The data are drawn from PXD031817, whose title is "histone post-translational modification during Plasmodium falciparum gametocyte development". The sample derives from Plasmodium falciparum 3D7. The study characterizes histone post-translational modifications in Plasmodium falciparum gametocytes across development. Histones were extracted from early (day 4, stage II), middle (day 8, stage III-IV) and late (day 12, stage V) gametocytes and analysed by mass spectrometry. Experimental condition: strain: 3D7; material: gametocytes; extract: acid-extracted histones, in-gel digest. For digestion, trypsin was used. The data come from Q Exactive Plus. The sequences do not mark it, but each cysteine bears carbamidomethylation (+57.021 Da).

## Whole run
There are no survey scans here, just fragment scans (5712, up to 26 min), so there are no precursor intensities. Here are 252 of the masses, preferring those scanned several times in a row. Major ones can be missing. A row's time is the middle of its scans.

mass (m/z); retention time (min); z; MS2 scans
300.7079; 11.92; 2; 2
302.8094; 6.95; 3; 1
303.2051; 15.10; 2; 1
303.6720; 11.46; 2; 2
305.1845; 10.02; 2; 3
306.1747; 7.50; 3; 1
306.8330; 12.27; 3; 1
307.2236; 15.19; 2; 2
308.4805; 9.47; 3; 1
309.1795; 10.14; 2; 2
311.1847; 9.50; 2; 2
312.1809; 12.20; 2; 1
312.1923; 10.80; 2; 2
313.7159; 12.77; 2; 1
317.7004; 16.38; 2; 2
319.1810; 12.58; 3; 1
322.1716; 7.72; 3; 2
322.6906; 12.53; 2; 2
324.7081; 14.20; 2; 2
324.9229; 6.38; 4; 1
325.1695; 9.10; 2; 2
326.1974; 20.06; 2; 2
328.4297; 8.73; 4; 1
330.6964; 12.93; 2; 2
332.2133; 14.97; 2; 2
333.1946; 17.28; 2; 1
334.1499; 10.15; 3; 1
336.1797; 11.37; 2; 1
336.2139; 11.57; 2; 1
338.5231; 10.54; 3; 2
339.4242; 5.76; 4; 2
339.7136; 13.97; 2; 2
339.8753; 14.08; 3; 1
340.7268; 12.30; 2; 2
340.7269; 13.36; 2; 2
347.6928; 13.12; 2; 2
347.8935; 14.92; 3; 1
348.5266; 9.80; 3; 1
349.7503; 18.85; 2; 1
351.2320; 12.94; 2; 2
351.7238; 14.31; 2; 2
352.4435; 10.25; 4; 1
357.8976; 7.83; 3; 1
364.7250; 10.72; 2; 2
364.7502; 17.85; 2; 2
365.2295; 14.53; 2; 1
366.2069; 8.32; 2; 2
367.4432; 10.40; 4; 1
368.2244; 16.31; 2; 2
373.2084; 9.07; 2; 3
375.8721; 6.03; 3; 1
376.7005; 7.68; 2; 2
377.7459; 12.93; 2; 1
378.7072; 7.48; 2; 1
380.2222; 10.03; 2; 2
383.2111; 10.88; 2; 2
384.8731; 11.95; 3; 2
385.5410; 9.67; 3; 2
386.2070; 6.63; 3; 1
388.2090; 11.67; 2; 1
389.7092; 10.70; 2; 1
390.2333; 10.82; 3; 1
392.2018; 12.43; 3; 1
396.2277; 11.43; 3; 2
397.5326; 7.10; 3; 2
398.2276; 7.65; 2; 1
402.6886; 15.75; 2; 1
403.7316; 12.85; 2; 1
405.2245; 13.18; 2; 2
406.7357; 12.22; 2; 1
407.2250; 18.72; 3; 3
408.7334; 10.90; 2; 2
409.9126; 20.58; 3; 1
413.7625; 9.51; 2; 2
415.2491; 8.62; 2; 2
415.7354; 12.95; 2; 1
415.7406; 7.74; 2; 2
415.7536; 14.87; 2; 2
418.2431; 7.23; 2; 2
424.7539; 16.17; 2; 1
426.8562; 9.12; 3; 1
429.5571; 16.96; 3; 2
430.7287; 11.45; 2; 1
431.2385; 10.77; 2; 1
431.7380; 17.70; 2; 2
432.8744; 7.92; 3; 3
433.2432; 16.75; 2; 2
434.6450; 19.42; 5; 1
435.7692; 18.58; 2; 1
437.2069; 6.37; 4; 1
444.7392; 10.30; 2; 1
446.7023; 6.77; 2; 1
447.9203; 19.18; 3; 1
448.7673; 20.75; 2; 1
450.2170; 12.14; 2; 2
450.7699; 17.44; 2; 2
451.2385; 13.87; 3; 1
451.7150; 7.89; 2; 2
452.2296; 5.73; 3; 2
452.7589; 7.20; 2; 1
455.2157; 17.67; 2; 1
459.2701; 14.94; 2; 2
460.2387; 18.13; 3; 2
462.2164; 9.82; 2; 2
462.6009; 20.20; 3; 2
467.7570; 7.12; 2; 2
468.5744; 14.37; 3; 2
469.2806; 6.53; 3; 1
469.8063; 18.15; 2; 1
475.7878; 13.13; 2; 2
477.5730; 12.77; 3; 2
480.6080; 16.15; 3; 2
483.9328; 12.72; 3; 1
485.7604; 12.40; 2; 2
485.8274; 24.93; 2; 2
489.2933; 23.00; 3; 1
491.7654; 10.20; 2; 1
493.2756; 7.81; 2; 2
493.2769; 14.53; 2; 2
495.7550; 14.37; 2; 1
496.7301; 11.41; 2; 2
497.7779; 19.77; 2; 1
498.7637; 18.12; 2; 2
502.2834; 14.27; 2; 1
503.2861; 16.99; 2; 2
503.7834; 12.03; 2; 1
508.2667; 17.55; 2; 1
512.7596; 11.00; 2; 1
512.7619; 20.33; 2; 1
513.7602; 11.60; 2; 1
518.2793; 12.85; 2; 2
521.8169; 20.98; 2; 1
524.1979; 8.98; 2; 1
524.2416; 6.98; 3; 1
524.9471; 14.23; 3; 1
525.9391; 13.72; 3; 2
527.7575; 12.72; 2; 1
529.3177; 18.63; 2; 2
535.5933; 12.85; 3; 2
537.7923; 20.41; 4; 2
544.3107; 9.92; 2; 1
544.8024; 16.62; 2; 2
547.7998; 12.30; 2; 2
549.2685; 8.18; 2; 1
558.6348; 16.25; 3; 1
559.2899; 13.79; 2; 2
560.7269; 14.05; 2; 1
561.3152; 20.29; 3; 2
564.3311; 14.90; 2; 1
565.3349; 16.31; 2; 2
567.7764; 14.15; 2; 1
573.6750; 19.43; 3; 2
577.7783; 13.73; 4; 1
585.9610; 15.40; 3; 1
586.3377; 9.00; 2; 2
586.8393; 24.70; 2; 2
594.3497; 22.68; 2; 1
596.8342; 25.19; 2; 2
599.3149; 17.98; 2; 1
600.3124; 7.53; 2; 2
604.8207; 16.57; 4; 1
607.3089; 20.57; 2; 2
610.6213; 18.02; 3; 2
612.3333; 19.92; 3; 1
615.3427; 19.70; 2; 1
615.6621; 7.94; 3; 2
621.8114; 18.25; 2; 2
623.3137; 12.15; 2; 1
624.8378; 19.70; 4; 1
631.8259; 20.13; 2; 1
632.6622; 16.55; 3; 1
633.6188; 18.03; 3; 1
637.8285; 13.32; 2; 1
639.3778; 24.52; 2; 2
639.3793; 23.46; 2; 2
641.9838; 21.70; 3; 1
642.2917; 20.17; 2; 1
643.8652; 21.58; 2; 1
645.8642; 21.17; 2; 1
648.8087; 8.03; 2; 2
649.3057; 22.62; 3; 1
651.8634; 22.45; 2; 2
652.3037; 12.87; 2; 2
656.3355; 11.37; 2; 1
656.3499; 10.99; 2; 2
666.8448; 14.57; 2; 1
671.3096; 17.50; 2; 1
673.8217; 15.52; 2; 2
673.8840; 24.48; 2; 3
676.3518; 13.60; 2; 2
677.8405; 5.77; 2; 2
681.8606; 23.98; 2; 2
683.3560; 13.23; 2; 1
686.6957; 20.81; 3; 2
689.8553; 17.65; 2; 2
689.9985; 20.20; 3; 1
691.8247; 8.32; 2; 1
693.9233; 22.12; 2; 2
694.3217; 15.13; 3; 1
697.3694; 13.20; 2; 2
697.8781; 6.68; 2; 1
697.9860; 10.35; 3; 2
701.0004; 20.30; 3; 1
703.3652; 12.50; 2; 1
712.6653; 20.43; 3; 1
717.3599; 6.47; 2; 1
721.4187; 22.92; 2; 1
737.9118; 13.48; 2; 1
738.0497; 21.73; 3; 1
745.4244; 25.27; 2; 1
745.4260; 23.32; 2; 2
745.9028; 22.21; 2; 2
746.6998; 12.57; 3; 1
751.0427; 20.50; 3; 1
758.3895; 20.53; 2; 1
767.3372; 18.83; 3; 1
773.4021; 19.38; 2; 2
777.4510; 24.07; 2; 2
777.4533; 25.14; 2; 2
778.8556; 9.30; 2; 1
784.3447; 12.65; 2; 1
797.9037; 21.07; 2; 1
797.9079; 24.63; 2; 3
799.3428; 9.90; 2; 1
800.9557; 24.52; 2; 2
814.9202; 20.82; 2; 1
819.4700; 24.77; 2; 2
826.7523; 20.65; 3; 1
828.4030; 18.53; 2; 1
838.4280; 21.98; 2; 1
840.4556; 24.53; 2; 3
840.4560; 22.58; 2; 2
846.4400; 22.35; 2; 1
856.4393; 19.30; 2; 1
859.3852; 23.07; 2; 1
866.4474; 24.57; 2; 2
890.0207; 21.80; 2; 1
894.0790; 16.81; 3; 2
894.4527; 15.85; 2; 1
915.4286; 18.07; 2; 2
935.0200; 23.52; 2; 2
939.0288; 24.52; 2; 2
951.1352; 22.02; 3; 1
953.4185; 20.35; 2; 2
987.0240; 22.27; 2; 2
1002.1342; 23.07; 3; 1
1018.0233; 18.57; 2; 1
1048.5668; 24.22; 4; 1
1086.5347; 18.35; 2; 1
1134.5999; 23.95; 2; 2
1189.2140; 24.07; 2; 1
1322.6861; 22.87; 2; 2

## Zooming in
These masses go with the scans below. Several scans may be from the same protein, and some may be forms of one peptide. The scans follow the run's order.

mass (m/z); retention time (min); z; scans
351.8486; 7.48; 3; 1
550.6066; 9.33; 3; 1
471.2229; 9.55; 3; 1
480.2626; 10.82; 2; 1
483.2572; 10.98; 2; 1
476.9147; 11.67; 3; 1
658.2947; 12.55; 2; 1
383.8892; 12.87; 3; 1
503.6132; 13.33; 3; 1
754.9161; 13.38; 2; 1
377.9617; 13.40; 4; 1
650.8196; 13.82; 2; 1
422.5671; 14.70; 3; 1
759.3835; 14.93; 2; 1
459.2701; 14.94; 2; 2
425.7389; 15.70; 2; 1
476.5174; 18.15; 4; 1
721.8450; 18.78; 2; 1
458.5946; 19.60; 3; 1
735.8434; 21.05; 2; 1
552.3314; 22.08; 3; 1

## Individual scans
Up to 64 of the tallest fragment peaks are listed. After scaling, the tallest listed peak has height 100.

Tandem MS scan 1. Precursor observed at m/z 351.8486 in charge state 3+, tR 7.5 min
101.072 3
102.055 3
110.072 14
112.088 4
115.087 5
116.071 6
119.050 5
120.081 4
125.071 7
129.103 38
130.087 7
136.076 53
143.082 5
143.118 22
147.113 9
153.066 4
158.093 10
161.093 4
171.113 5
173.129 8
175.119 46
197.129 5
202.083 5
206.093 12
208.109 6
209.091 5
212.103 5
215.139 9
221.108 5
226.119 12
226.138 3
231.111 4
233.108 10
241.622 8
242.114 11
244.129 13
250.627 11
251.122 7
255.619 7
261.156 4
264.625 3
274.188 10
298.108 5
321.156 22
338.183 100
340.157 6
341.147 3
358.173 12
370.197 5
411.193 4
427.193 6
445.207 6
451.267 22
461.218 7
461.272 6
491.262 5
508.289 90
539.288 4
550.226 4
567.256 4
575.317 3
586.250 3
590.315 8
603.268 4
Potential peptides:
#1 DKNSTGIYR: near certain, 98%
Peak assignments:
101.072 3 ?
102.055 3 ?
110.072 14 ?
112.088 4 imm R-NH3
115.087 5 ?
116.071 6 ?
119.050 5 ?
120.081 4 ?
125.071 7 ?
129.103 38 ?
130.087 7 ?
136.076 53 imm Y
143.082 5 ?
143.118 22 int(GI-CO)
147.113 9 ?
153.066 4 ?
158.093 10 y1-NH3
161.093 4 ?
171.113 5 int(GI)
173.129 8 ?
175.119 46 y1
197.129 5 ?
202.083 5 int(NS)
206.093 12 ?
208.109 6 ?
209.091 5 ?
212.103 5 ?
215.139 9 ?
221.108 5 ?
226.119 12 b2-H2O
226.138 3 y3++
231.111 4 ?
233.108 10 ?
241.622 8 ?
242.114 11 ?
244.129 13 b2
250.627 11 ?
251.122 7 ?
255.619 7 ?
261.156 4 ?
264.625 3 b5-H2O++
274.188 10 ?
298.108 5 ?
321.156 22 y2-NH3
338.183 100 y2
340.157 6 ?
341.147 3 b3-NH3
358.173 12 b3
370.197 5 ?
411.193 4 ?
427.193 6 b4-H2O
445.207 6 b4
451.267 22 y3
461.218 7 ?
461.272 6 ?
491.262 5 y4-NH3
508.289 90 y4
539.288 4 ?
550.226 4 ?
567.256 4 ?
575.317 3 ?
586.250 3 b6-NH3
590.315 8 ?
603.268 4 b6

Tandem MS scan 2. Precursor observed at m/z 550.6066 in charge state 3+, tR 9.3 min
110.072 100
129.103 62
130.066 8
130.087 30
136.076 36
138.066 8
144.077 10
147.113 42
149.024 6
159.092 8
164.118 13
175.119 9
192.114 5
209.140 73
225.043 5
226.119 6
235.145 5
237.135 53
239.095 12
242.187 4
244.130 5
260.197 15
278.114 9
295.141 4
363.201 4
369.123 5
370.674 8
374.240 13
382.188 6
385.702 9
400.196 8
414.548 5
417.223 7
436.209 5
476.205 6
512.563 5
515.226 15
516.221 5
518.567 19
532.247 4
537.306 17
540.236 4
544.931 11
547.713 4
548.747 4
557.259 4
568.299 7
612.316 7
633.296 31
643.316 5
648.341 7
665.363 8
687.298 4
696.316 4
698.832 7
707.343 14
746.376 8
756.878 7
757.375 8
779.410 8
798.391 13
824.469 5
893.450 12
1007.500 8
Potential peptides:
#1 HVYDKNNNQYNLK: near certain, 99%
Peak assignments:
110.072 100 imm H
129.103 62 y1-H2O
130.066 8 ?
130.087 30 y1-NH3
136.076 36 imm Y
138.066 8 ?
144.077 10 ?
147.113 42 y1
149.024 6 ?
159.092 8 ?
164.118 13 ?
175.119 9 ?
192.114 5 ?
209.140 73 a2
225.043 5 ?
226.119 6 ?
235.145 5 ?
237.135 53 b2
239.095 12 ?
242.187 4 y2-H2O
244.130 5 int(DK)
260.197 15 y2
278.114 9 int(YN)
295.141 4 ?
363.201 4 ?
369.123 5 ?
370.674 8 b6-NH3++
374.240 13 y3
382.188 6 b3-H2O
385.702 9 ?
400.196 8 b3
414.548 5 ?
417.223 7 ?
436.209 5 b7++
476.205 6 ?
512.563 5 ?
515.226 15 b4
516.221 5 ?
518.567 19 ?
532.247 4 ?
537.306 17 y4
540.236 4 ?
544.931 11 parent-NH3+++
547.713 4 ?
548.747 4 b9-NH3++
557.259 4 b9++
568.299 7 y9++
612.316 7 ?
633.296 31 ?
643.316 5 b5
648.341 7 y5-NH3
665.363 8 y5
687.298 4 b11-NH3++
696.316 4 ?
698.832 7 y11-NH3++
707.343 14 y11++
746.376 8 ?
756.878 7 y12++
757.375 8 y12++ M+1
779.410 8 y6
798.391 13 ?
824.469 5 ?
893.450 12 y7
1007.500 8 y8

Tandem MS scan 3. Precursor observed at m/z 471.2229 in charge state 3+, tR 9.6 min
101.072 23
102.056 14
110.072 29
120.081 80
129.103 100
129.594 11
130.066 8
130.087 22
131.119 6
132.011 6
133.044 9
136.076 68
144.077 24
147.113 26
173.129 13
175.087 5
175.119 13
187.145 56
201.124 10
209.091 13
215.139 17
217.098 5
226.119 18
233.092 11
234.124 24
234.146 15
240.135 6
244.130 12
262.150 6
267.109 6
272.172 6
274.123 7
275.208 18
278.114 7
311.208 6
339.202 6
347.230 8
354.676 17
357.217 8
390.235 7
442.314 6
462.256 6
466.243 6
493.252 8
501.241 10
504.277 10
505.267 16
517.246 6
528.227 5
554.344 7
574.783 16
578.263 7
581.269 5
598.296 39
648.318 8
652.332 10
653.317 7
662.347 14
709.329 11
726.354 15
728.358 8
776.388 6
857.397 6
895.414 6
Potential peptides:
#1 DKLCENFDDKK: near certain, 99%
Peak assignments:
101.072 23 ?
102.056 14 imm E
110.072 29 ?
120.081 80 imm F
129.103 100 y1-H2O
129.594 11 y2-NH3++
130.066 8 ?
130.087 22 y1-NH3
131.119 6 ?
132.011 6 ?
133.044 9 imm C(cam)
136.076 68 ?
144.077 24 ?
147.113 26 y1
173.129 13 ?
175.087 5 ?
175.119 13 ?
187.145 56 ?
201.124 10 ?
209.091 13 ?
215.139 17 ?
217.098 5 ?
226.119 18 b2-H2O
233.092 11 ?
234.124 24 ?
234.146 15 ?
240.135 6 ?
244.130 12 b2
262.150 6 ?
267.109 6 ?
272.172 6 ?
274.123 7 ?
275.208 18 y2
278.114 7 ?
311.208 6 ?
339.202 6 b3-H2O
347.230 8 ?
354.676 17 ?
357.217 8 b3
390.235 7 y3
442.314 6 ?
462.256 6 ?
466.243 6 ?
493.252 8 ?
501.241 10 ?
504.277 10 ?
505.267 16 y4
517.246 6 b4
528.227 5 y8++
554.344 7 ?
574.783 16 ?
578.263 7 ?
581.269 5 ?
598.296 39 ?
648.318 8 ?
652.332 10 y5
653.317 7 ?
662.347 14 ?
709.329 11 ?
726.354 15 ?
728.358 8 ?
776.388 6 ?
857.397 6 ?
895.414 6 y7
Probable second peptide in the scan: NFYKEHEDISK/3 at m/z 470.56, with y2 234.146; y3 347.230; y4 462.256; y6 728.358; y7 857.397

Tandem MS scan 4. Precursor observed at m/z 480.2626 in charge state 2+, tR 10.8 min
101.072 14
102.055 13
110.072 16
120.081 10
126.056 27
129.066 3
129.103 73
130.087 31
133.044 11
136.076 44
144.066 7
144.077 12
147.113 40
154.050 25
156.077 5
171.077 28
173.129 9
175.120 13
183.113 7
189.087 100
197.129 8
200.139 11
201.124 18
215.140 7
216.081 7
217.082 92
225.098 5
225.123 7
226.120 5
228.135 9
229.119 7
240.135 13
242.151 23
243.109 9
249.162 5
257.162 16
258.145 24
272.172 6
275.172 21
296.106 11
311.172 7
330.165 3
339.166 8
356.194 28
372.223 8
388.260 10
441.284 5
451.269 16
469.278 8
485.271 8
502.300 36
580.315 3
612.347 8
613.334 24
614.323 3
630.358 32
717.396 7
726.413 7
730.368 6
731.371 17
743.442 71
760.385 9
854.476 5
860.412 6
Potential peptides:
#1 SELQNIQK: near certain, 99%
Peak assignments:
101.072 14 imm Q
102.055 13 imm E
110.072 16 ?
120.081 10 ?
126.056 27 ?
129.066 3 ?
129.103 73 y1-H2O
130.087 31 y1-NH3
133.044 11 ?
136.076 44 ?
144.066 7 ?
144.077 12 ?
147.113 40 y1
154.050 25 ?
156.077 5 ?
171.077 28 ?
173.129 9 ?
175.120 13 ?
183.113 7 ?
189.087 100 a2
197.129 8 ?
200.139 11 int(NI-CO)
201.124 18 ?
215.140 7 ?
216.081 7 ?
217.082 92 b2
225.098 5 ?
225.123 7 ?
226.120 5 ?
228.135 9 int(NI)
229.119 7 ?
240.135 13 ?
242.151 23 int(LQ)
243.109 9 int(QN)
249.162 5 ?
257.162 16 y2-H2O
258.145 24 y2-NH3
272.172 6 ?
275.172 21 y2
296.106 11 ?
311.172 7 ?
330.165 3 b3
339.166 8 ?
356.194 28 int(LQN)
372.223 8 y6++
388.260 10 y3
441.284 5 ?
451.269 16 ?
469.278 8 int(LQNI)
485.271 8 y4-NH3
502.300 36 y4
580.315 3 ?
612.347 8 ?
613.334 24 y5-NH3
614.323 3 ?
630.358 32 y5
717.396 7 ?
726.413 7 y6-NH3
730.368 6 ?
731.371 17 ?
743.442 71 y6
760.385 9 ?
854.476 5 y7-H2O
860.412 6 ?

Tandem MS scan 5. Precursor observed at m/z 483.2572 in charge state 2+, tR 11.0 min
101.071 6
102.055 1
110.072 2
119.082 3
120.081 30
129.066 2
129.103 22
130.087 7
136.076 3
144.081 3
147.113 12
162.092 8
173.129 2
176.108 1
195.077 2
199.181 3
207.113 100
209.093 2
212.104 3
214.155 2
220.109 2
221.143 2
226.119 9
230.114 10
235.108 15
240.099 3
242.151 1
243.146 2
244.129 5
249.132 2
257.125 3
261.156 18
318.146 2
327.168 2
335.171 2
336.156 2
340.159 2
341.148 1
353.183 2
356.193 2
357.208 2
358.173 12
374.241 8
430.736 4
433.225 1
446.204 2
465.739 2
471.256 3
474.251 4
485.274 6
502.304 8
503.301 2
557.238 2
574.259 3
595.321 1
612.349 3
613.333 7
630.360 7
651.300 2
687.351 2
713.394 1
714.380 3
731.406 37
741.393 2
Potential peptides:
#1 SFTQQINK: near certain, 99%
Peak assignments:
101.071 6 imm Q
102.055 1 ?
110.072 2 ?
119.082 3 ?
120.081 30 imm F
129.066 2 ?
129.103 22 y1-H2O
130.087 7 y1-NH3
136.076 3 ?
144.081 3 ?
147.113 12 y1
162.092 8 ?
173.129 2 ?
176.108 1 ?
195.077 2 ?
199.181 3 ?
207.113 100 a2
209.093 2 ?
212.104 3 int(TQ-H2O)
214.155 2 int(QI-CO)
220.109 2 ?
221.143 2 ?
226.119 9 ?
230.114 10 int(TQ)
235.108 15 b2
240.099 3 ?
242.151 1 int(QI)
243.146 2 y2-H2O
244.129 5 y2-NH3
249.132 2 ?
257.125 3 int(QQ)
261.156 18 y2
318.146 2 b3-H2O
327.168 2 ?
335.171 2 ?
336.156 2 b3
340.159 2 ?
341.148 1 ?
353.183 2 ?
356.193 2 int(QIN)
357.208 2 ?
358.173 12 int(TQQ)
374.241 8 y3
430.736 4 y7-H2O++
433.225 1 ?
446.204 2 b4-H2O
465.739 2 ?
471.256 3 int(TQQI)
474.251 4 parent-H2O++
485.274 6 y4-NH3
502.304 8 y4
503.301 2 ?
557.238 2 ?
574.259 3 b5-H2O
595.321 1 ?
612.349 3 ?
613.333 7 y5-NH3
630.360 7 y5
651.300 2 ?
687.351 2 b6-H2O
713.394 1 y6-H2O
714.380 3 y6-NH3
731.406 37 y6
741.393 2 ?

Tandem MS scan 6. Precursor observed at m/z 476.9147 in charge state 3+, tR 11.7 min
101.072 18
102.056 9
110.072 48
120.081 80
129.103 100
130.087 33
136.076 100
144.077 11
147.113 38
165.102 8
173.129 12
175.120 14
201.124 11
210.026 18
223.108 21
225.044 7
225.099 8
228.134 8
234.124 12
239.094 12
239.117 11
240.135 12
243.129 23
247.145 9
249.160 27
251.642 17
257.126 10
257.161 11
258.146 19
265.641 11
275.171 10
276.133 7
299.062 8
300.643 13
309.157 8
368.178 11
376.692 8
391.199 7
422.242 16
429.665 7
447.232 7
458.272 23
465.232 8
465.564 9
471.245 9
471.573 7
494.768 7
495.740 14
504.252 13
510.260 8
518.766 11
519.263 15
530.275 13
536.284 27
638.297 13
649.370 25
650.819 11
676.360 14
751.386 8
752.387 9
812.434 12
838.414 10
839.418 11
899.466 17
Potential peptides:
#1 KYTHSYINFQK: near certain, 99%
Peak assignments:
101.072 18 imm Q
102.056 9 ?
110.072 48 imm H
120.081 80 imm F
129.103 100 y1-H2O
130.087 33 y1-NH3
136.076 100 imm Y
144.077 11 ?
147.113 38 y1
165.102 8 ?
173.129 12 ?
175.120 14 ?
201.124 11 ?
210.026 18 ?
223.108 21 ?
225.044 7 ?
225.099 8 int(HS)
228.134 8 int(IN)
234.124 12 ?
239.094 12 ?
239.117 11 int(TH)
240.135 12 ?
243.129 23 ?
247.145 9 ?
249.160 27 ?
251.642 17 ?
257.126 10 b4-NH3++
257.161 11 y2-H2O
258.146 19 y2-NH3
265.641 11 b4++
275.171 10 y2
276.133 7 int(FQ)
299.062 8 ?
300.643 13 b5-NH3++
309.157 8 b5++
368.178 11 ?
376.692 8 ?
391.199 7 int(YIN)
422.242 16 y3
429.665 7 ?
447.232 7 b7++
458.272 23 ?
465.232 8 ?
465.564 9 ?
471.245 9 parent-NH3+++
471.573 7 ?
494.768 7 ?
495.740 14 b8-NH3++
504.252 13 b8++
510.260 8 ?
518.766 11 y8++
519.263 15 y4-NH3
530.275 13 b4
536.284 27 y4
638.297 13 ?
649.370 25 y5
650.819 11 y10++
676.360 14 ?
751.386 8 ?
752.387 9 ?
812.434 12 y6
838.414 10 ?
839.418 11 ?
899.466 17 y7

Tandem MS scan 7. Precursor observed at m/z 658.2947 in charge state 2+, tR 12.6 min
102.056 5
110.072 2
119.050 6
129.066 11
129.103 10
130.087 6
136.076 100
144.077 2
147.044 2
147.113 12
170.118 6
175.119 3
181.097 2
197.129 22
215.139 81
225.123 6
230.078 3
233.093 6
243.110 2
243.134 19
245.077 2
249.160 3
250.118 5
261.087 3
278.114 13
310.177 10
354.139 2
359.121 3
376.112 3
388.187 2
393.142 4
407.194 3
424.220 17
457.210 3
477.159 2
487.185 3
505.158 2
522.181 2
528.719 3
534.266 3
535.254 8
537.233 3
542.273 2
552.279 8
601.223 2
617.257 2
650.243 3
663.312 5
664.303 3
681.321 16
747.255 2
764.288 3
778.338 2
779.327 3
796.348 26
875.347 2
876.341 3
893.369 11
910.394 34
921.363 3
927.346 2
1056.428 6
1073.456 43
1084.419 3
Potential peptides:
#1 EIYNDEQNYK: near certain, 99%
Peak assignments:
102.056 5 a1
110.072 2 ?
119.050 6 ?
129.066 11 ?
129.103 10 y1-H2O
130.087 6 y1-NH3
136.076 100 imm Y
144.077 2 ?
147.044 2 ?
147.113 12 y1
170.118 6 ?
175.119 3 ?
181.097 2 ?
197.129 22 ?
215.139 81 a2
225.123 6 b2-H2O
230.078 3 int(ND)
233.093 6 ?
243.110 2 int(QN)
243.134 19 b2
245.077 2 int(DE)
249.160 3 ?
250.118 5 int(YN-CO)
261.087 3 ?
278.114 13 int(YN)
310.177 10 y2
354.139 2 ?
359.121 3 int(NDE)
376.112 3 ?
388.187 2 b3-H2O
393.142 4 int(YND)
407.194 3 y3-NH3
424.220 17 y3
457.210 3 ?
477.159 2 ?
487.185 3 ?
505.158 2 ?
522.181 2 int(YNDE)
528.719 3 y8-NH3++
534.266 3 y4-H2O
535.254 8 y4-NH3
537.233 3 y8++
542.273 2 ?
552.279 8 y4
601.223 2 ?
617.257 2 b5-H2O
650.243 3 ?
663.312 5 y5-H2O
664.303 3 ?
681.321 16 y5
747.255 2 ?
764.288 3 ?
778.338 2 y6-H2O
779.327 3 y6-NH3
796.348 26 y6
875.347 2 b7-NH3
876.341 3 ?
893.369 11 y7-NH3
910.394 34 y7
921.363 3 ?
927.346 2 ?
1056.428 6 y8-NH3
1073.456 43 y8
1084.419 3 ?

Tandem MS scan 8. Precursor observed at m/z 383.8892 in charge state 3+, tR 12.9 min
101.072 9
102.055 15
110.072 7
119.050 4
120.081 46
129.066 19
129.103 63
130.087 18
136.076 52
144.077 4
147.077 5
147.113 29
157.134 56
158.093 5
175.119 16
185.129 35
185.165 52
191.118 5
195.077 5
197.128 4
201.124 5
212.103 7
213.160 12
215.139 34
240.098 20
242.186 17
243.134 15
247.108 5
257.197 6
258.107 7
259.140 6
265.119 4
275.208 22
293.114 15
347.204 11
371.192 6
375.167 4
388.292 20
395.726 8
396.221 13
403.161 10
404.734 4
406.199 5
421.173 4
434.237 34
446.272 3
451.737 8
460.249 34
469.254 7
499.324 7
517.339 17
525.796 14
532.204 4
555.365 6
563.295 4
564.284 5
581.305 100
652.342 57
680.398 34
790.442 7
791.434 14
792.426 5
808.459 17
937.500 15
Potential peptides:
#1 VLEQYELKK: near certain, 99%
Peak assignments:
101.072 9 imm Q
102.055 15 imm E
110.072 7 ?
119.050 4 ?
120.081 46 ?
129.066 19 ?
129.103 63 y1-H2O
130.087 18 y1-NH3
136.076 52 imm Y
144.077 4 ?
147.077 5 ?
147.113 29 y1
157.134 56 ?
158.093 5 ?
175.119 16 ?
185.129 35 ?
185.165 52 a2
191.118 5 ?
195.077 5 ?
197.128 4 ?
201.124 5 ?
212.103 7 ?
213.160 12 b2
215.139 34 ?
240.098 20 ?
242.186 17 ?
243.134 15 ?
247.108 5 ?
257.197 6 y2-H2O
258.107 7 ?
259.140 6 ?
265.119 4 ?
275.208 22 y2
293.114 15 ?
347.204 11 ?
371.192 6 int(LEQ)
375.167 4 ?
388.292 20 y3
395.726 8 y6-H2O++
396.221 13 y6-NH3++
403.161 10 int(EQY-H2O)
404.734 4 y6++
406.199 5 int(YEL)
421.173 4 int(EQY)
434.237 34 ?
446.272 3 ?
451.737 8 ?
460.249 34 y7-H2O++
469.254 7 y7++
499.324 7 y4-H2O
517.339 17 y4
525.796 14 y8++
532.204 4 ?
555.365 6 ?
563.295 4 ?
564.284 5 ?
581.305 100 ?
652.342 57 ?
680.398 34 y5
790.442 7 y6-H2O
791.434 14 y6-NH3
792.426 5 ?
808.459 17 y6
937.500 15 y7

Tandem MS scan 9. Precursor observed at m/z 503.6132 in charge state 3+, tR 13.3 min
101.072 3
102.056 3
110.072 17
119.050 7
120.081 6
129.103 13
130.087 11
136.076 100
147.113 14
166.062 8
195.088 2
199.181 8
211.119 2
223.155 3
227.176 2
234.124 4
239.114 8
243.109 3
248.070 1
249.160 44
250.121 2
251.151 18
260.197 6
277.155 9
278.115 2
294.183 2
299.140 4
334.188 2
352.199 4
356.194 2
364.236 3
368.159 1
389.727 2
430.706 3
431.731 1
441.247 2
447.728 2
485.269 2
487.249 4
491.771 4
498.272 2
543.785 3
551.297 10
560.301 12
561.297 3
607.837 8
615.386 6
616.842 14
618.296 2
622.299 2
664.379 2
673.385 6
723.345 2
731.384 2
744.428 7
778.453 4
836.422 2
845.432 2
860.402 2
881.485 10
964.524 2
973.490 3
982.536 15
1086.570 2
Potential peptides:
#1 YIIHTHELNQIK: near certain, 99%
Peak assignments:
101.072 3 imm Q
102.056 3 imm E
110.072 17 imm H
119.050 7 ?
120.081 6 ?
129.103 13 y1-H2O
130.087 11 y1-NH3
136.076 100 imm Y
147.113 14 y1
166.062 8 ?
195.088 2 ?
199.181 8 int(II-CO)
211.119 2 int(HT-CO)
223.155 3 int(IH-CO)
227.176 2 int(II)
234.124 4 ?
239.114 8 int(HT)
243.109 3 int(NQ)
248.070 1 ?
249.160 44 a2
250.121 2 ?
251.151 18 int(IH)
260.197 6 y2
277.155 9 b2
278.115 2 ?
294.183 2 ?
299.140 4 ?
334.188 2 int(IHT-H2O)
352.199 4 int(IHT)
356.194 2 int(LNQ)
364.236 3 int(IIH)
368.159 1 int(THE)
389.727 2 ?
430.706 3 ?
431.731 1 ?
441.247 2 y7++
447.728 2 b7++
485.269 2 y4-NH3
487.249 4 ?
491.771 4 y8++
498.272 2 ?
543.785 3 ?
551.297 10 y9-H2O++
560.301 12 y9++
561.297 3 b9++
607.837 8 y10-H2O++
615.386 6 y5
616.842 14 y10++
618.296 2 ?
622.299 2 ?
664.379 2 y11-H2O++
673.385 6 y11++
723.345 2 ?
731.384 2 ?
744.428 7 y6
778.453 4 ?
836.422 2 ?
845.432 2 ?
860.402 2 ?
881.485 10 y7
964.524 2 y8-H2O
973.490 3 ?
982.536 15 y8
1086.570 2 ?

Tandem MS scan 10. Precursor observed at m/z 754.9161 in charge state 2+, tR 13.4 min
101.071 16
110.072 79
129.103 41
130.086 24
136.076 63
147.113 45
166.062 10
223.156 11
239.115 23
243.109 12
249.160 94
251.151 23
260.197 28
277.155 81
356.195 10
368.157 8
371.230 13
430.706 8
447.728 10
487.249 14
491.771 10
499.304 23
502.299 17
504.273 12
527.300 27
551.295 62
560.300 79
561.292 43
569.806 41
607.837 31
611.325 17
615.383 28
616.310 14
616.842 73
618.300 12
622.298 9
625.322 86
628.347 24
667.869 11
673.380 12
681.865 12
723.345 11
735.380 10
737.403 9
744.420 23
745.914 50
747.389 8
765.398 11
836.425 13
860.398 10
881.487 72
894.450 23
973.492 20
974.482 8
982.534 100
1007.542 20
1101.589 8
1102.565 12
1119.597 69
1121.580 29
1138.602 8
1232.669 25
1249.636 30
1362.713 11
The same neutral mass as scan 9, at another charge and at about the same time. Shared peaks include that scan's y5, y6, y7, y8, y8++, y9++, y10++ and y11++.
Potential peptides:
#1 YIIHTHELNQIK: near certain, 99%
Peak assignments:
101.071 16 imm Q
110.072 79 imm H
129.103 41 y1-H2O
130.086 24 y1-NH3
136.076 63 imm Y
147.113 45 y1
166.062 10 ?
223.156 11 int(IH-CO)
239.115 23 int(HT)
243.109 12 int(NQ)
249.160 94 a2
251.151 23 int(IH)
260.197 28 y2
277.155 81 b2
356.195 10 int(LNQ)
368.157 8 int(THE)
371.230 13 y3-NH3
430.706 8 ?
447.728 10 b7++
487.249 14 ?
491.771 10 y8++
499.304 23 a4
502.299 17 y4
504.273 12 b8++
527.300 27 b4
551.295 62 y9-H2O++
560.300 79 y9++
561.292 43 b9++
569.806 41 ?
607.837 31 y10-H2O++
611.325 17 ?
615.383 28 y5
616.310 14 b10-H2O++
616.842 73 y10++
618.300 12 ?
622.298 9 ?
625.322 86 b10++
628.347 24 b5
667.869 11 ?
673.380 12 y11++
681.865 12 b11++
723.345 11 ?
735.380 10 ?
737.403 9 ?
744.420 23 y6
745.914 50 parent-H2O++
747.389 8 b6-H2O
765.398 11 b6
836.425 13 ?
860.398 10 ?
881.487 72 y7
894.450 23 b7
973.492 20 ?
974.482 8 ?
982.534 100 y8
1007.542 20 b8
1101.589 8 y9-H2O
1102.565 12 y9-NH3
1119.597 69 y9
1121.580 29 b9
1138.602 8 ?
1232.669 25 y10
1249.636 30 b10
1362.713 11 b11

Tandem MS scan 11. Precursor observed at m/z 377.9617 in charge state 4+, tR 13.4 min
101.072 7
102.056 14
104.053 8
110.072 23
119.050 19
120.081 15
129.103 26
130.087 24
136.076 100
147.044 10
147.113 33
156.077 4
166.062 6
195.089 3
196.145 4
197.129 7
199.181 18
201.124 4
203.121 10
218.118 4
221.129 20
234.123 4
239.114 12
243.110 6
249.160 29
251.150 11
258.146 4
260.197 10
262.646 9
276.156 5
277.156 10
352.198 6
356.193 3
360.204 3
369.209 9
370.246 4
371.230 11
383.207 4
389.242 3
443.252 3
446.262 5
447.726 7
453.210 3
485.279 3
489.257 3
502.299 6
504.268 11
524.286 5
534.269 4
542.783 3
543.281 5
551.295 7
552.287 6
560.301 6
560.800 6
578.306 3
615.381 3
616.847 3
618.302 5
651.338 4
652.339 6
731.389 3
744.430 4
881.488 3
Same neutral mass as scan 10, in a different charge state and at about the same time. The peaks in common include scan 10's y1, y2, y4, y5, y6, y7, y9++ and y10++.
Potential peptides:
#1 YIIHTHELNQIK: near certain, 99%
Peak assignments:
101.072 7 imm Q
102.056 14 imm E
104.053 8 ?
110.072 23 imm H
119.050 19 ?
120.081 15 ?
129.103 26 y1-H2O
130.087 24 y1-NH3
136.076 100 imm Y
147.044 10 ?
147.113 33 y1
156.077 4 ?
166.062 6 ?
195.089 3 ?
196.145 4 ?
197.129 7 ?
199.181 18 ?
201.124 4 ?
203.121 10 ?
218.118 4 ?
221.129 20 ?
234.123 4 ?
239.114 12 int(HT)
243.110 6 int(NQ)
249.160 29 a2
251.150 11 int(IH)
258.146 4 ?
260.197 10 y2
262.646 9 ?
276.156 5 ?
277.156 10 b2
352.198 6 int(IHT)
356.193 3 int(LNQ)
360.204 3 ?
369.209 9 ?
370.246 4 y3-H2O
371.230 11 y3-NH3
383.207 4 b6++
389.242 3 ?
443.252 3 ?
446.262 5 ?
447.726 7 b7++
453.210 3 ?
485.279 3 y4-NH3
489.257 3 int(IHTH)
502.299 6 y4
504.268 11 b8++
524.286 5 ?
534.269 4 ?
542.783 3 ?
543.281 5 ?
551.295 7 y9-H2O++
552.287 6 b9-H2O++
560.301 6 y9++
560.800 6 y9++ M+1
578.306 3 ?
615.381 3 y5
616.847 3 y10++
618.302 5 ?
651.338 4 ?
652.339 6 ?
731.389 3 ?
744.430 4 y6
881.488 3 y7

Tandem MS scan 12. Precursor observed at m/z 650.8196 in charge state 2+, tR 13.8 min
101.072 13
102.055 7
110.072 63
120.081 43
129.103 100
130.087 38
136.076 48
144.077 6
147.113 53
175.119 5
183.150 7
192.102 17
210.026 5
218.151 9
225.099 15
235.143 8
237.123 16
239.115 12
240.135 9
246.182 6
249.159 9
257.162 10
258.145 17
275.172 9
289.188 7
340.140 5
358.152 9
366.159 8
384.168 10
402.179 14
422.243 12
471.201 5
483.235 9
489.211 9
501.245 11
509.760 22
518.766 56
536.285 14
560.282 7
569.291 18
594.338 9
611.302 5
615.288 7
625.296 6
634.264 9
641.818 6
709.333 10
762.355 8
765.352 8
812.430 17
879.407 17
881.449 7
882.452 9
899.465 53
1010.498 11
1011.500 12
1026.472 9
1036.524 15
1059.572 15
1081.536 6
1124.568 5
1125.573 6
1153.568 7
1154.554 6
Against scan 6, this peptide measures about 128.10 Da lighter. The peaks in common include scan 6's y1, y2, y3, y4, y6, y7 and y8++. Shifted by that mass: scan 6's b4 to 402.179 (b3 here).
Potential peptides:
#1 YTHSYINFQK: near certain, 99%
Peak assignments:
101.072 13 imm Q
102.055 7 ?
110.072 63 imm H
120.081 43 imm F
129.103 100 y1-H2O
130.087 38 y1-NH3
136.076 48 imm Y
144.077 6 ?
147.113 53 y1
175.119 5 ?
183.150 7 ?
192.102 17 ?
210.026 5 ?
218.151 9 ?
225.099 15 int(HS)
235.143 8 ?
237.123 16 a2
239.115 12 int(TH)
240.135 9 ?
246.182 6 ?
249.159 9 ?
257.162 10 y2-H2O
258.145 17 y2-NH3
275.172 9 y2
289.188 7 ?
340.140 5 ?
358.152 9 ?
366.159 8 ?
384.168 10 b3-H2O
402.179 14 b3
422.243 12 y3
471.201 5 b4-H2O
483.235 9 ?
489.211 9 b4
501.245 11 int(HSYI)
509.760 22 y8-H2O++
518.766 56 y8++
536.285 14 y4
560.282 7 y9-H2O++
569.291 18 y9++
594.338 9 ?
611.302 5 ?
615.288 7 ?
625.296 6 ?
634.264 9 b5-H2O
641.818 6 parent-H2O++
709.333 10 ?
762.355 8 ?
765.352 8 b6
812.430 17 y6
879.407 17 b7
881.449 7 y7-H2O
882.452 9 ?
899.465 53 y7
1010.498 11 ?
1011.500 12 ?
1026.472 9 b8
1036.524 15 y8
1059.572 15 ?
1081.536 6 ?
1124.568 5 ?
1125.573 6 ?
1153.568 7 ?
1154.554 6 ?

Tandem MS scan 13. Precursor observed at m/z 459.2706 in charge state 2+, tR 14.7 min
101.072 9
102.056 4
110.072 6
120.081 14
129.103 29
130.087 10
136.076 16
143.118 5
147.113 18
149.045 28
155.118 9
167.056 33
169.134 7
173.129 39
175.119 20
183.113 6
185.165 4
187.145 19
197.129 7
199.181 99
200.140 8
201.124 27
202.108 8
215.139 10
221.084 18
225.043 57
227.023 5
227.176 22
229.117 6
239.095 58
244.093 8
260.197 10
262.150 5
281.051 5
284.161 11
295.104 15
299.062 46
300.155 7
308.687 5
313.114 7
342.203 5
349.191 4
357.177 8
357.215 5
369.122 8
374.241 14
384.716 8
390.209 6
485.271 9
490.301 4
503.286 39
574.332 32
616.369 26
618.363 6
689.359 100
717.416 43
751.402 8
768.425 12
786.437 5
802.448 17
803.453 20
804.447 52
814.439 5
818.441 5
Potential peptides:
#1 LSTIENLK: near certain, 99%
Peak assignments:
101.072 9 ?
102.056 4 imm E
110.072 6 ?
120.081 14 ?
129.103 29 y1-H2O
130.087 10 y1-NH3
136.076 16 ?
143.118 5 ?
147.113 18 y1
149.045 28 ?
155.118 9 ?
167.056 33 ?
169.134 7 ?
173.129 39 a2
175.119 20 ?
183.113 6 b2-H2O
185.165 4 ?
187.145 19 ?
197.129 7 ?
199.181 99 ?
200.140 8 ?
201.124 27 b2
202.108 8 ?
215.139 10 ?
221.084 18 ?
225.043 57 ?
227.023 5 ?
227.176 22 ?
229.117 6 ?
239.095 58 ?
244.093 8 ?
260.197 10 y2
262.150 5 ?
281.051 5 ?
284.161 11 b3-H2O
295.104 15 ?
299.062 46 ?
300.155 7 ?
308.687 5 y5++
313.114 7 ?
342.203 5 ?
349.191 4 ?
357.177 8 int(IEN)
357.215 5 y3-NH3
369.122 8 ?
374.241 14 y3
384.716 8 ?
390.209 6 ?
485.271 9 y4-H2O
490.301 4 ?
503.286 39 y4
574.332 32 ?
616.369 26 y5
618.363 6 ?
689.359 100 ?
717.416 43 y6
751.402 8 ?
768.425 12 ?
786.437 5 y7-H2O
802.448 17 ?
803.453 20 ?
804.447 52 y7
814.439 5 ?
818.441 5 ?

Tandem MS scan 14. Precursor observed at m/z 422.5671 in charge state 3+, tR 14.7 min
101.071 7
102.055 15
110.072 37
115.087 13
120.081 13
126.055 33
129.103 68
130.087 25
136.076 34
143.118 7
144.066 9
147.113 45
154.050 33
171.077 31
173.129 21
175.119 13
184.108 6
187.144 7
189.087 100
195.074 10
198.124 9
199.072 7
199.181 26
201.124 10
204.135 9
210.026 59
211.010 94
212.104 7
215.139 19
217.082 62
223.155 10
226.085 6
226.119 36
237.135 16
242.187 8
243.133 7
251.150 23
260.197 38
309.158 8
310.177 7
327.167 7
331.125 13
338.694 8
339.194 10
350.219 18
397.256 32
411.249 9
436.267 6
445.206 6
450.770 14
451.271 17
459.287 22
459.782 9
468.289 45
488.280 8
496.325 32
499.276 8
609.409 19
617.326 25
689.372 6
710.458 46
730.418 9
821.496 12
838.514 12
Potential peptides:
#1 SENPQTLVHLK: near certain, 99%
Peak assignments:
101.071 7 imm Q
102.055 15 imm E
110.072 37 imm H
115.087 13 ?
120.081 13 ?
126.055 33 ?
129.103 68 y1-H2O
130.087 25 y1-NH3
136.076 34 ?
143.118 7 ?
144.066 9 ?
147.113 45 y1
154.050 33 ?
171.077 31 ?
173.129 21 ?
175.119 13 ?
184.108 6 int(NP-CO)
187.144 7 int(TL-CO)
189.087 100 a2
195.074 10 ?
198.124 9 int(PQ-CO)
199.072 7 b2-H2O
199.181 26 ?
201.124 10 ?
204.135 9 ?
210.026 59 ?
211.010 94 ?
212.104 7 int(NP)
215.139 19 int(TL)
217.082 62 b2
223.155 10 int(HL-CO)
226.085 6 ?
226.119 36 int(PQ)
237.135 16 int(VH)
242.187 8 y2-H2O
243.133 7 ?
251.150 23 int(HL)
260.197 38 y2
309.158 8 int(PQT-H2O)
310.177 7 ?
327.167 7 int(PQT)
331.125 13 b3
338.694 8 ?
339.194 10 ?
350.219 18 int(LVH)
397.256 32 y3
411.249 9 y7-NH3++
436.267 6 ?
445.206 6 ?
450.770 14 ?
451.271 17 int(TLVH)
459.287 22 y8-H2O++
459.782 9 ?
468.289 45 y8++
488.280 8 ?
496.325 32 y4
499.276 8 ?
609.409 19 y5
617.326 25 ?
689.372 6 ?
710.458 46 y6
730.418 9 ?
821.496 12 y7-NH3
838.514 12 y7

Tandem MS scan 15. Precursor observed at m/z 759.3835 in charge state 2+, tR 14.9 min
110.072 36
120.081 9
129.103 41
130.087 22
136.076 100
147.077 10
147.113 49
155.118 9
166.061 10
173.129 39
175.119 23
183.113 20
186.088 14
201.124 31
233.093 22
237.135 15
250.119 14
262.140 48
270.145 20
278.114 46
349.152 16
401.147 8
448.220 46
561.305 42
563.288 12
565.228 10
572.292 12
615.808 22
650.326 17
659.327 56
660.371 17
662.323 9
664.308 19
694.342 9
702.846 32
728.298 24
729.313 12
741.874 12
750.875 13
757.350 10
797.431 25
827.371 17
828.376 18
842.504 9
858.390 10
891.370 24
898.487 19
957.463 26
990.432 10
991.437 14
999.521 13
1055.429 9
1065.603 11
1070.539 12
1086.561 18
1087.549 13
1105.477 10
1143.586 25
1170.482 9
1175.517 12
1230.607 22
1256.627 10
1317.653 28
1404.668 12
Potential peptides:
#1 LSSSGSTTHVLWDK: near certain, 99%
Peak assignments:
110.072 36 imm H
120.081 9 ?
129.103 41 y1-H2O
130.087 22 y1-NH3
136.076 100 ?
147.077 10 ?
147.113 49 y1
155.118 9 ?
166.061 10 ?
173.129 39 a2
175.119 23 ?
183.113 20 b2-H2O
186.088 14 ?
201.124 31 b2
233.093 22 ?
237.135 15 int(HV)
250.119 14 ?
262.140 48 y2
270.145 20 b3-H2O
278.114 46 ?
349.152 16 ?
401.147 8 ?
448.220 46 y3
561.305 42 y4
563.288 12 y10-H2O++
565.228 10 ?
572.292 12 y10++
615.808 22 y11++
650.326 17 y12-H2O++
659.327 56 y12++
660.371 17 y5
662.323 9 ?
664.308 19 ?
694.342 9 ?
702.846 32 y13++
728.298 24 ?
729.313 12 ?
741.874 12 ?
750.875 13 parent-NH3++
757.350 10 ?
797.431 25 y6
827.371 17 ?
828.376 18 ?
842.504 9 ?
858.390 10 b9
891.370 24 ?
898.487 19 y7
957.463 26 b10
990.432 10 ?
991.437 14 ?
999.521 13 y8
1055.429 9 ?
1065.603 11 ?
1070.539 12 b11
1086.561 18 y9
1087.549 13 ?
1105.477 10 ?
1143.586 25 y10
1170.482 9 ?
1175.517 12 ?
1230.607 22 y11
1256.627 10 b12
1317.653 28 y12
1404.668 12 y13

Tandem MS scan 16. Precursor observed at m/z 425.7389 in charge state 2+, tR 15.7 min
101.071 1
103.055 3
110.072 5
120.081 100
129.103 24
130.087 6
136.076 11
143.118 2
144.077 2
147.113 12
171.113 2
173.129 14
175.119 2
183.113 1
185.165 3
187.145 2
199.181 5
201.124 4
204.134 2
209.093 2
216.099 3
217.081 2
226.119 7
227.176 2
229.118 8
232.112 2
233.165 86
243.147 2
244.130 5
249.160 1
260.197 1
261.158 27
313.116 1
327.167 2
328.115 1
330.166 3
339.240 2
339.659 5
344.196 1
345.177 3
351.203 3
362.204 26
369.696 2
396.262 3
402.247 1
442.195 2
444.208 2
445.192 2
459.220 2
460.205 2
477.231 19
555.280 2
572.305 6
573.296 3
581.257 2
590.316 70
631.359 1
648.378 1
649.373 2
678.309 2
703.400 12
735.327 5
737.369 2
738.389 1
Potential peptides:
#1 FIIDTNK: near certain, 99%
Peak assignments:
101.071 1 ?
103.055 3 ?
110.072 5 ?
120.081 100 imm F
129.103 24 y1-H2O
130.087 6 y1-NH3
136.076 11 ?
143.118 2 ?
144.077 2 ?
147.113 12 y1
171.113 2 ?
173.129 14 ?
175.119 2 ?
183.113 1 ?
185.165 3 ?
187.145 2 ?
199.181 5 int(II-CO)
201.124 4 int(ID-CO)
204.134 2 ?
209.093 2 ?
216.099 3 int(TN)
217.081 2 int(DT)
226.119 7 ?
227.176 2 int(II)
229.118 8 int(ID)
232.112 2 ?
233.165 86 a2
243.147 2 b2-H2O
244.130 5 y2-NH3
249.160 1 ?
260.197 1 ?
261.158 27 b2
313.116 1 ?
327.167 2 ?
328.115 1 ?
330.166 3 int(IDT)
339.240 2 ?
339.659 5 ?
344.196 1 y3-H2O
345.177 3 y3-NH3
351.203 3 ?
362.204 26 y3
369.696 2 ?
396.262 3 ?
402.247 1 ?
442.195 2 ?
444.208 2 int(IDTN)
445.192 2 ?
459.220 2 y4-H2O
460.205 2 y4-NH3
477.231 19 y4
555.280 2 ?
572.305 6 b5-H2O
573.296 3 ?
581.257 2 ?
590.316 70 b5
631.359 1 ?
648.378 1 ?
649.373 2 ?
678.309 2 ?
703.400 12 y6
735.327 5 ?
737.369 2 ?
738.389 1 ?

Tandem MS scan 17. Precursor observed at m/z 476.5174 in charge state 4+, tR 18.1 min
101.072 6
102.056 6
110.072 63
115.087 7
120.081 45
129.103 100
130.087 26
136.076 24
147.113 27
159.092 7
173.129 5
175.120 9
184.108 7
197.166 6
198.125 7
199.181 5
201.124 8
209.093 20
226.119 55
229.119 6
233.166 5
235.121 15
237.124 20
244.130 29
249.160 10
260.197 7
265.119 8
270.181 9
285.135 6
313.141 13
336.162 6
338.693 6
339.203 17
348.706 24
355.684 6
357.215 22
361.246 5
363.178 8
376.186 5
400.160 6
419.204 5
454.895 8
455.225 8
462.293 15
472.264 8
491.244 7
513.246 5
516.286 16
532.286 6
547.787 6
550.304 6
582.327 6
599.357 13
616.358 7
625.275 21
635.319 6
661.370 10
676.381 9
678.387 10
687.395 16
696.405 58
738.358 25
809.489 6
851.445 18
Potential peptides:
#1 DKIPQHFDILPHTTIK: near certain, 99%
Peak assignments:
101.072 6 imm Q
102.056 6 ?
110.072 63 imm H
115.087 7 ?
120.081 45 imm F
129.103 100 y1-H2O
130.087 26 y1-NH3
136.076 24 ?
147.113 27 y1
159.092 7 ?
173.129 5 ?
175.120 9 ?
184.108 7 ?
197.166 6 ?
198.125 7 ?
199.181 5 ?
201.124 8 int(DI-CO)
209.093 20 ?
226.119 55 b2-H2O
229.119 6 int(DI)
233.166 5 ?
235.121 15 int(PH)
237.124 20 ?
244.130 29 b2
249.160 10 ?
260.197 7 y2
265.119 8 ?
270.181 9 ?
285.135 6 int(HF)
313.141 13 ?
336.162 6 ?
338.693 6 ?
339.203 17 b3-H2O
348.706 24 y6++
355.684 6 ?
357.215 22 b3
361.246 5 y3
363.178 8 int(PQH)
376.186 5 int(FDI)
400.160 6 int(HFD)
419.204 5 ?
454.895 8 ?
455.225 8 ?
462.293 15 y4
472.264 8 parent-NH3++++
491.244 7 b8++
513.246 5 int(HFDI)
516.286 16 y13+++
532.286 6 ?
547.787 6 b9++
550.304 6 int(PHTTI)
582.327 6 b5
599.357 13 y5
616.358 7 ?
625.275 21 int(PQHFD)
635.319 6 ?
661.370 10 y11++
676.381 9 ?
678.387 10 ?
687.395 16 ?
696.405 58 y6
738.358 25 int(PQHFDI)
809.489 6 y7
851.445 18 ?

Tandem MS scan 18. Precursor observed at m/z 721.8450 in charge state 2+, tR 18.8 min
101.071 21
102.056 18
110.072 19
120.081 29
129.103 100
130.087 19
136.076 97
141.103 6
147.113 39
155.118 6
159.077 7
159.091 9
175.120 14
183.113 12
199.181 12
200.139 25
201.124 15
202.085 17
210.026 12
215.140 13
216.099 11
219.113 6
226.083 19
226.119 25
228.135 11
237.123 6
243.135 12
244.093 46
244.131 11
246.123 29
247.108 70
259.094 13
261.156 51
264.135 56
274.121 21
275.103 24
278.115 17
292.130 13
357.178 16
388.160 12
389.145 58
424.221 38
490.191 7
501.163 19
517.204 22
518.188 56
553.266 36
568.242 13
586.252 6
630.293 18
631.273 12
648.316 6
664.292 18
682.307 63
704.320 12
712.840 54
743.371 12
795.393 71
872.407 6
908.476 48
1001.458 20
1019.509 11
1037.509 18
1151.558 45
Potential peptides:
#1 QYNELIEEYNK: near certain, 99%
Peak assignments:
101.071 21 a1
102.056 18 imm E
110.072 19 ?
120.081 29 ?
129.103 100 y1-H2O
130.087 19 y1-NH3
136.076 97 imm Y
141.103 6 ?
147.113 39 y1
155.118 6 ?
159.077 7 ?
159.091 9 ?
175.120 14 ?
183.113 12 ?
199.181 12 ?
200.139 25 ?
201.124 15 ?
202.085 17 ?
210.026 12 ?
215.140 13 int(EL-CO)
216.099 11 int(NE-CO)
219.113 6 ?
226.083 19 int(NE-H2O)
226.119 25 ?
228.135 11 ?
237.123 6 ?
243.135 12 int(EL)
244.093 46 int(NE)
244.131 11 y2-NH3
246.123 29 ?
247.108 70 ?
259.094 13 int(EE)
261.156 51 y2
264.135 56 a2
274.121 21 b2-H2O
275.103 24 b2-NH3
278.115 17 int(YN)
292.130 13 b2
357.178 16 int(NEL)
388.160 12 b3-H2O
389.145 58 b3-NH3
424.221 38 y3
490.191 7 ?
501.163 19 ?
517.204 22 b4-H2O
518.188 56 b4-NH3
553.266 36 y4
568.242 13 ?
586.252 6 ?
630.293 18 b5-H2O
631.273 12 b5-NH3
648.316 6 ?
664.292 18 y5-H2O
682.307 63 y5
704.320 12 ?
712.840 54 parent-H2O++
743.371 12 b6-H2O
795.393 71 y6
872.407 6 ?
908.476 48 y7
1001.458 20 b8-H2O
1019.509 11 y8-H2O
1037.509 18 y8
1151.558 45 y9

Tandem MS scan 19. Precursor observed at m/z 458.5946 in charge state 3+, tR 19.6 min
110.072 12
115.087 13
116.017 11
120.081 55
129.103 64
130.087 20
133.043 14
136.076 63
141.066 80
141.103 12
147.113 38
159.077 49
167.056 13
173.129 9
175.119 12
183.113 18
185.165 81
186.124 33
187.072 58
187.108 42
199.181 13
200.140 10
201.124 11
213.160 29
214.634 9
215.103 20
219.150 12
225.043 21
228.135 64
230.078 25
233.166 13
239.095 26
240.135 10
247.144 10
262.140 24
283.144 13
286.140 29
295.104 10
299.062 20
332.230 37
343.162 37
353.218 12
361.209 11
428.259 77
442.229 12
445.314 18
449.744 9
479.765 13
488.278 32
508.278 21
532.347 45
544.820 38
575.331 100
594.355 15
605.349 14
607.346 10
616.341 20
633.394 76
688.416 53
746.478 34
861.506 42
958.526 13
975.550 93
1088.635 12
Potential peptides:
#1 ADVINDLTSIGKK: near certain, 99%
Peak assignments:
110.072 12 ?
115.087 13 ?
116.017 11 ?
120.081 55 ?
129.103 64 y1-H2O
130.087 20 y1-NH3
133.043 14 ?
136.076 63 ?
141.066 80 ?
141.103 12 ?
147.113 38 y1
159.077 49 a2
167.056 13 ?
173.129 9 ?
175.119 12 ?
183.113 18 ?
185.165 81 ?
186.124 33 ?
187.072 58 b2
187.108 42 ?
199.181 13 ?
200.140 10 ?
201.124 11 ?
213.160 29 ?
214.634 9 ?
215.103 20 ?
219.150 12 ?
225.043 21 ?
228.135 64 ?
230.078 25 ?
233.166 13 ?
239.095 26 ?
240.135 10 ?
247.144 10 ?
262.140 24 ?
283.144 13 ?
286.140 29 b3
295.104 10 ?
299.062 20 ?
332.230 37 y3
343.162 37 int(IND)
353.218 12 ?
361.209 11 ?
428.259 77 ?
442.229 12 int(DVIN)
445.314 18 y4
449.744 9 ?
479.765 13 y9-NH3++
488.278 32 y9++
508.278 21 ?
532.347 45 y5
544.820 38 y10++
575.331 100 ?
594.355 15 y11++
605.349 14 ?
607.346 10 ?
616.341 20 ?
633.394 76 y6
688.416 53 ?
746.478 34 y7
861.506 42 y8
958.526 13 y9-NH3
975.550 93 y9
1088.635 12 y10

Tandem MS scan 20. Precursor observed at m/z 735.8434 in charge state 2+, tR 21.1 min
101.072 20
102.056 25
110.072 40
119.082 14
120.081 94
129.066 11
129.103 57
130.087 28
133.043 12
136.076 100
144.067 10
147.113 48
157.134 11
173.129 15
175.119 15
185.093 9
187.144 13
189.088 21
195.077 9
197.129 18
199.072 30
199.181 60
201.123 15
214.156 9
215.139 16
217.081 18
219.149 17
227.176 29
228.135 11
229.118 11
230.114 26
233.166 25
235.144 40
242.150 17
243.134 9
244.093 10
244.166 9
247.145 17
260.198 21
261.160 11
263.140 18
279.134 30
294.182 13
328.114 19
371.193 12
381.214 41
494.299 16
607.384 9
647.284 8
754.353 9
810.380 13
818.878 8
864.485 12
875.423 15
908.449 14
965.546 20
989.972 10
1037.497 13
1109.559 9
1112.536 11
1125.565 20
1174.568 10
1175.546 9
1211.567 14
Potential peptides:
#1 DTECTEQLISFK: near certain, 99%
Peak assignments:
101.072 20 imm Q
102.056 25 imm E
110.072 40 ?
119.082 14 ?
120.081 94 imm F
129.066 11 ?
129.103 57 y1-H2O
130.087 28 y1-NH3
133.043 12 imm C(cam)
136.076 100 ?
144.067 10 ?
147.113 48 y1
157.134 11 ?
173.129 15 ?
175.119 15 ?
185.093 9 ?
187.144 13 ?
189.088 21 a2
195.077 9 ?
197.129 18 ?
199.072 30 b2-H2O
199.181 60 ?
201.123 15 ?
214.156 9 ?
215.139 16 ?
217.081 18 b2
219.149 17 ?
227.176 29 ?
228.135 11 ?
229.118 11 ?
230.114 26 ?
233.166 25 ?
235.144 40 ?
242.150 17 ?
243.134 9 ?
244.093 10 ?
244.166 9 ?
247.145 17 ?
260.198 21 ?
261.160 11 ?
263.140 18 ?
279.134 30 ?
294.182 13 y2
328.114 19 b3-H2O
371.193 12 int(EQL)
381.214 41 y3
494.299 16 y4
607.384 9 y5
647.284 8 ?
754.353 9 ?
810.380 13 ?
818.878 8 ?
864.485 12 y7
875.423 15 ?
908.449 14 ?
965.546 20 ?
989.972 10 ?
1037.497 13 ?
1109.559 9 ?
1112.536 11 ?
1125.565 20 y9
1174.568 10 ?
1175.546 9 ?
1211.567 14 ?

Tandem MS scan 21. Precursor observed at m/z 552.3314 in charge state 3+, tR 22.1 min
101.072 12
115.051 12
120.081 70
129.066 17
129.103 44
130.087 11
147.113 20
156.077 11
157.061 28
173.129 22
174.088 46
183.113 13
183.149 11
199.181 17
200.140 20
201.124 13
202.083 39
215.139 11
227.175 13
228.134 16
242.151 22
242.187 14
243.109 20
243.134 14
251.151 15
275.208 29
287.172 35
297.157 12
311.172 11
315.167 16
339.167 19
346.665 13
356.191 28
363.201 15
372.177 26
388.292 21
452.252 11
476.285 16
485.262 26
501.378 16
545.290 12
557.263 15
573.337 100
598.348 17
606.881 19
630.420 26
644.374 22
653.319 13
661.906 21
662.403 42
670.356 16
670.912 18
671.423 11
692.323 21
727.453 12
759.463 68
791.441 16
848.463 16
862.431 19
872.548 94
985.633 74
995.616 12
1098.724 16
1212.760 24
Potential peptides:
#1 NSLQNILIEEIIKK: near certain, 99%
Peak assignments:
101.072 12 imm Q
115.051 12 ?
120.081 70 ?
129.066 17 ?
129.103 44 y1-H2O
130.087 11 y1-NH3
147.113 20 y1
156.077 11 ?
157.061 28 ?
173.129 22 int(SL-CO)
174.088 46 a2
183.113 13 int(SL-H2O)
183.149 11 ?
199.181 17 int(IL-CO)
200.140 20 int(NI-CO)
201.124 13 int(SL)
202.083 39 b2
215.139 11 int(IE-CO)
227.175 13 int(IL)
228.134 16 int(NI)
242.151 22 int(LQ)
242.187 14 int(IK)
243.109 20 int(QN)
243.134 14 int(IE)
251.151 15 ?
275.208 29 y2
287.172 35 a3
297.157 12 b3-H2O
311.172 11 ?
315.167 16 b3
339.167 19 ?
346.665 13 ?
356.191 28 int(LQN)
363.201 15 ?
372.177 26 int(IEE)
388.292 21 y3
452.252 11 ?
476.285 16 ?
485.262 26 int(LIEE)
501.378 16 y4
545.290 12 ?
557.263 15 b5
573.337 100 ?
598.348 17 ?
606.881 19 y10++
630.420 26 y5
644.374 22 ?
653.319 13 ?
661.906 21 y11-H2O++
662.403 42 y11-NH3++
670.356 16 b6
670.912 18 y11++
671.423 11 ?
692.323 21 ?
727.453 12 y12++
759.463 68 y6
791.441 16 ?
848.463 16 ?
862.431 19 ?
872.548 94 y7
985.633 74 y8
995.616 12 ?
1098.724 16 y9
1212.760 24 y10

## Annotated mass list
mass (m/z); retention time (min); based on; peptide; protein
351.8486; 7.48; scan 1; DKNSTGIYR; Long-chain-fatty-acid--CoA ligase (Q8I3L4)
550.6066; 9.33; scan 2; HVYDKNNNQYNLK; Thioredoxin-like protein, putative (Q8ILQ8)
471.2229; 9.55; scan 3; DKLCENFDDKK; Long-chain-fatty-acid--CoA ligase (Q8I3L4)
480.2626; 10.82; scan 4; SELQNIQK; ATP synthase F0 subunit b-like protein, putative (Q8IIB2)
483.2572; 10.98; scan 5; SFTQQINK; ATP synthase F0 subunit b-like protein, putative (Q8IIB2)
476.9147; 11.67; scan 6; KYTHSYINFQK; ATP synthase F0 subunit b-like protein, putative (Q8IIB2)
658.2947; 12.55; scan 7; EIYNDEQNYK; ATP synthase F0 subunit b-like protein, putative (Q8IIB2)
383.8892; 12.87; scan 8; VLEQYELKK; ATP synthase F0 subunit b-like protein, putative (Q8IIB2)
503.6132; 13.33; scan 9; YIIHTHELNQIK; ATP synthase F0 subunit b-like protein, putative (Q8IIB2)
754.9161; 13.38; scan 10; YIIHTHELNQIK; ATP synthase F0 subunit b-like protein, putative (Q8IIB2)
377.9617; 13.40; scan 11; YIIHTHELNQIK; ATP synthase F0 subunit b-like protein, putative (Q8IIB2)
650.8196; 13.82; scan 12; YTHSYINFQK; ATP synthase F0 subunit b-like protein, putative (Q8IIB2)
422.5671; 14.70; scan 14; SENPQTLVHLK; ATP synthase F0 subunit b-like protein, putative (Q8IIB2)
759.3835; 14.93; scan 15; LSSSGSTTHVLWDK; Long-chain-fatty-acid--CoA ligase (Q8I3L4)
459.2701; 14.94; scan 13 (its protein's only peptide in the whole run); LSTIENLK; Leucine-rich repeat protein (C6S3E1) (rests on one peptide)
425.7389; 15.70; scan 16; FIIDTNK; ATP synthase F0 subunit b-like protein, putative (Q8IIB2)
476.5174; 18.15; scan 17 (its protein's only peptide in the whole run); DKIPQHFDILPHTTIK; Eukaryotic translation initiation factor 3 subunit F, putative (Q8I2X0) (rests on one peptide)
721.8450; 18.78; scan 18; QYNELIEEYNK; Thioredoxin-like protein, putative (Q8ILQ8)
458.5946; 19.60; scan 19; ADVINDLTSIGKK; Long-chain-fatty-acid--CoA ligase (Q8I3L4)
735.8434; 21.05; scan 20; DTECTEQLISFK; ATP synthase F0 subunit b-like protein, putative (Q8IIB2)
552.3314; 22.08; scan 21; NSLQNILIEEIIKK; ATP synthase F0 subunit b-like protein, putative (Q8IIB2)

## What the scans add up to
- Scans 1, 3, 15 and 19: 4 peptides of Long-chain-fatty-acid--CoA ligase (PF3D7_0525100, Q8I3L4). These scans cover residues 19-27, 33-43, 373-386 and 607-619 of its 673 residues.
- Scans 2 and 18: 2 peptides of Thioredoxin-like protein, putative (PF3D7_1419200, Q8ILQ8). These scans cover residues 307-319 and 566-576 of its 671 residues.
- Scans 4, 5, 6, 7, 8, 9, 10, 11, 12, 14, 16, 20 and 21: 11 peptides of ATP synthase F0 subunit b-like protein, putative (PF3D7_1125100, Q8IIB2). These scans cover residues 164-174, 264-275, 284-294, 307-330, 368-375, 386-394, 401-412 and 465-479 of its 496 residues.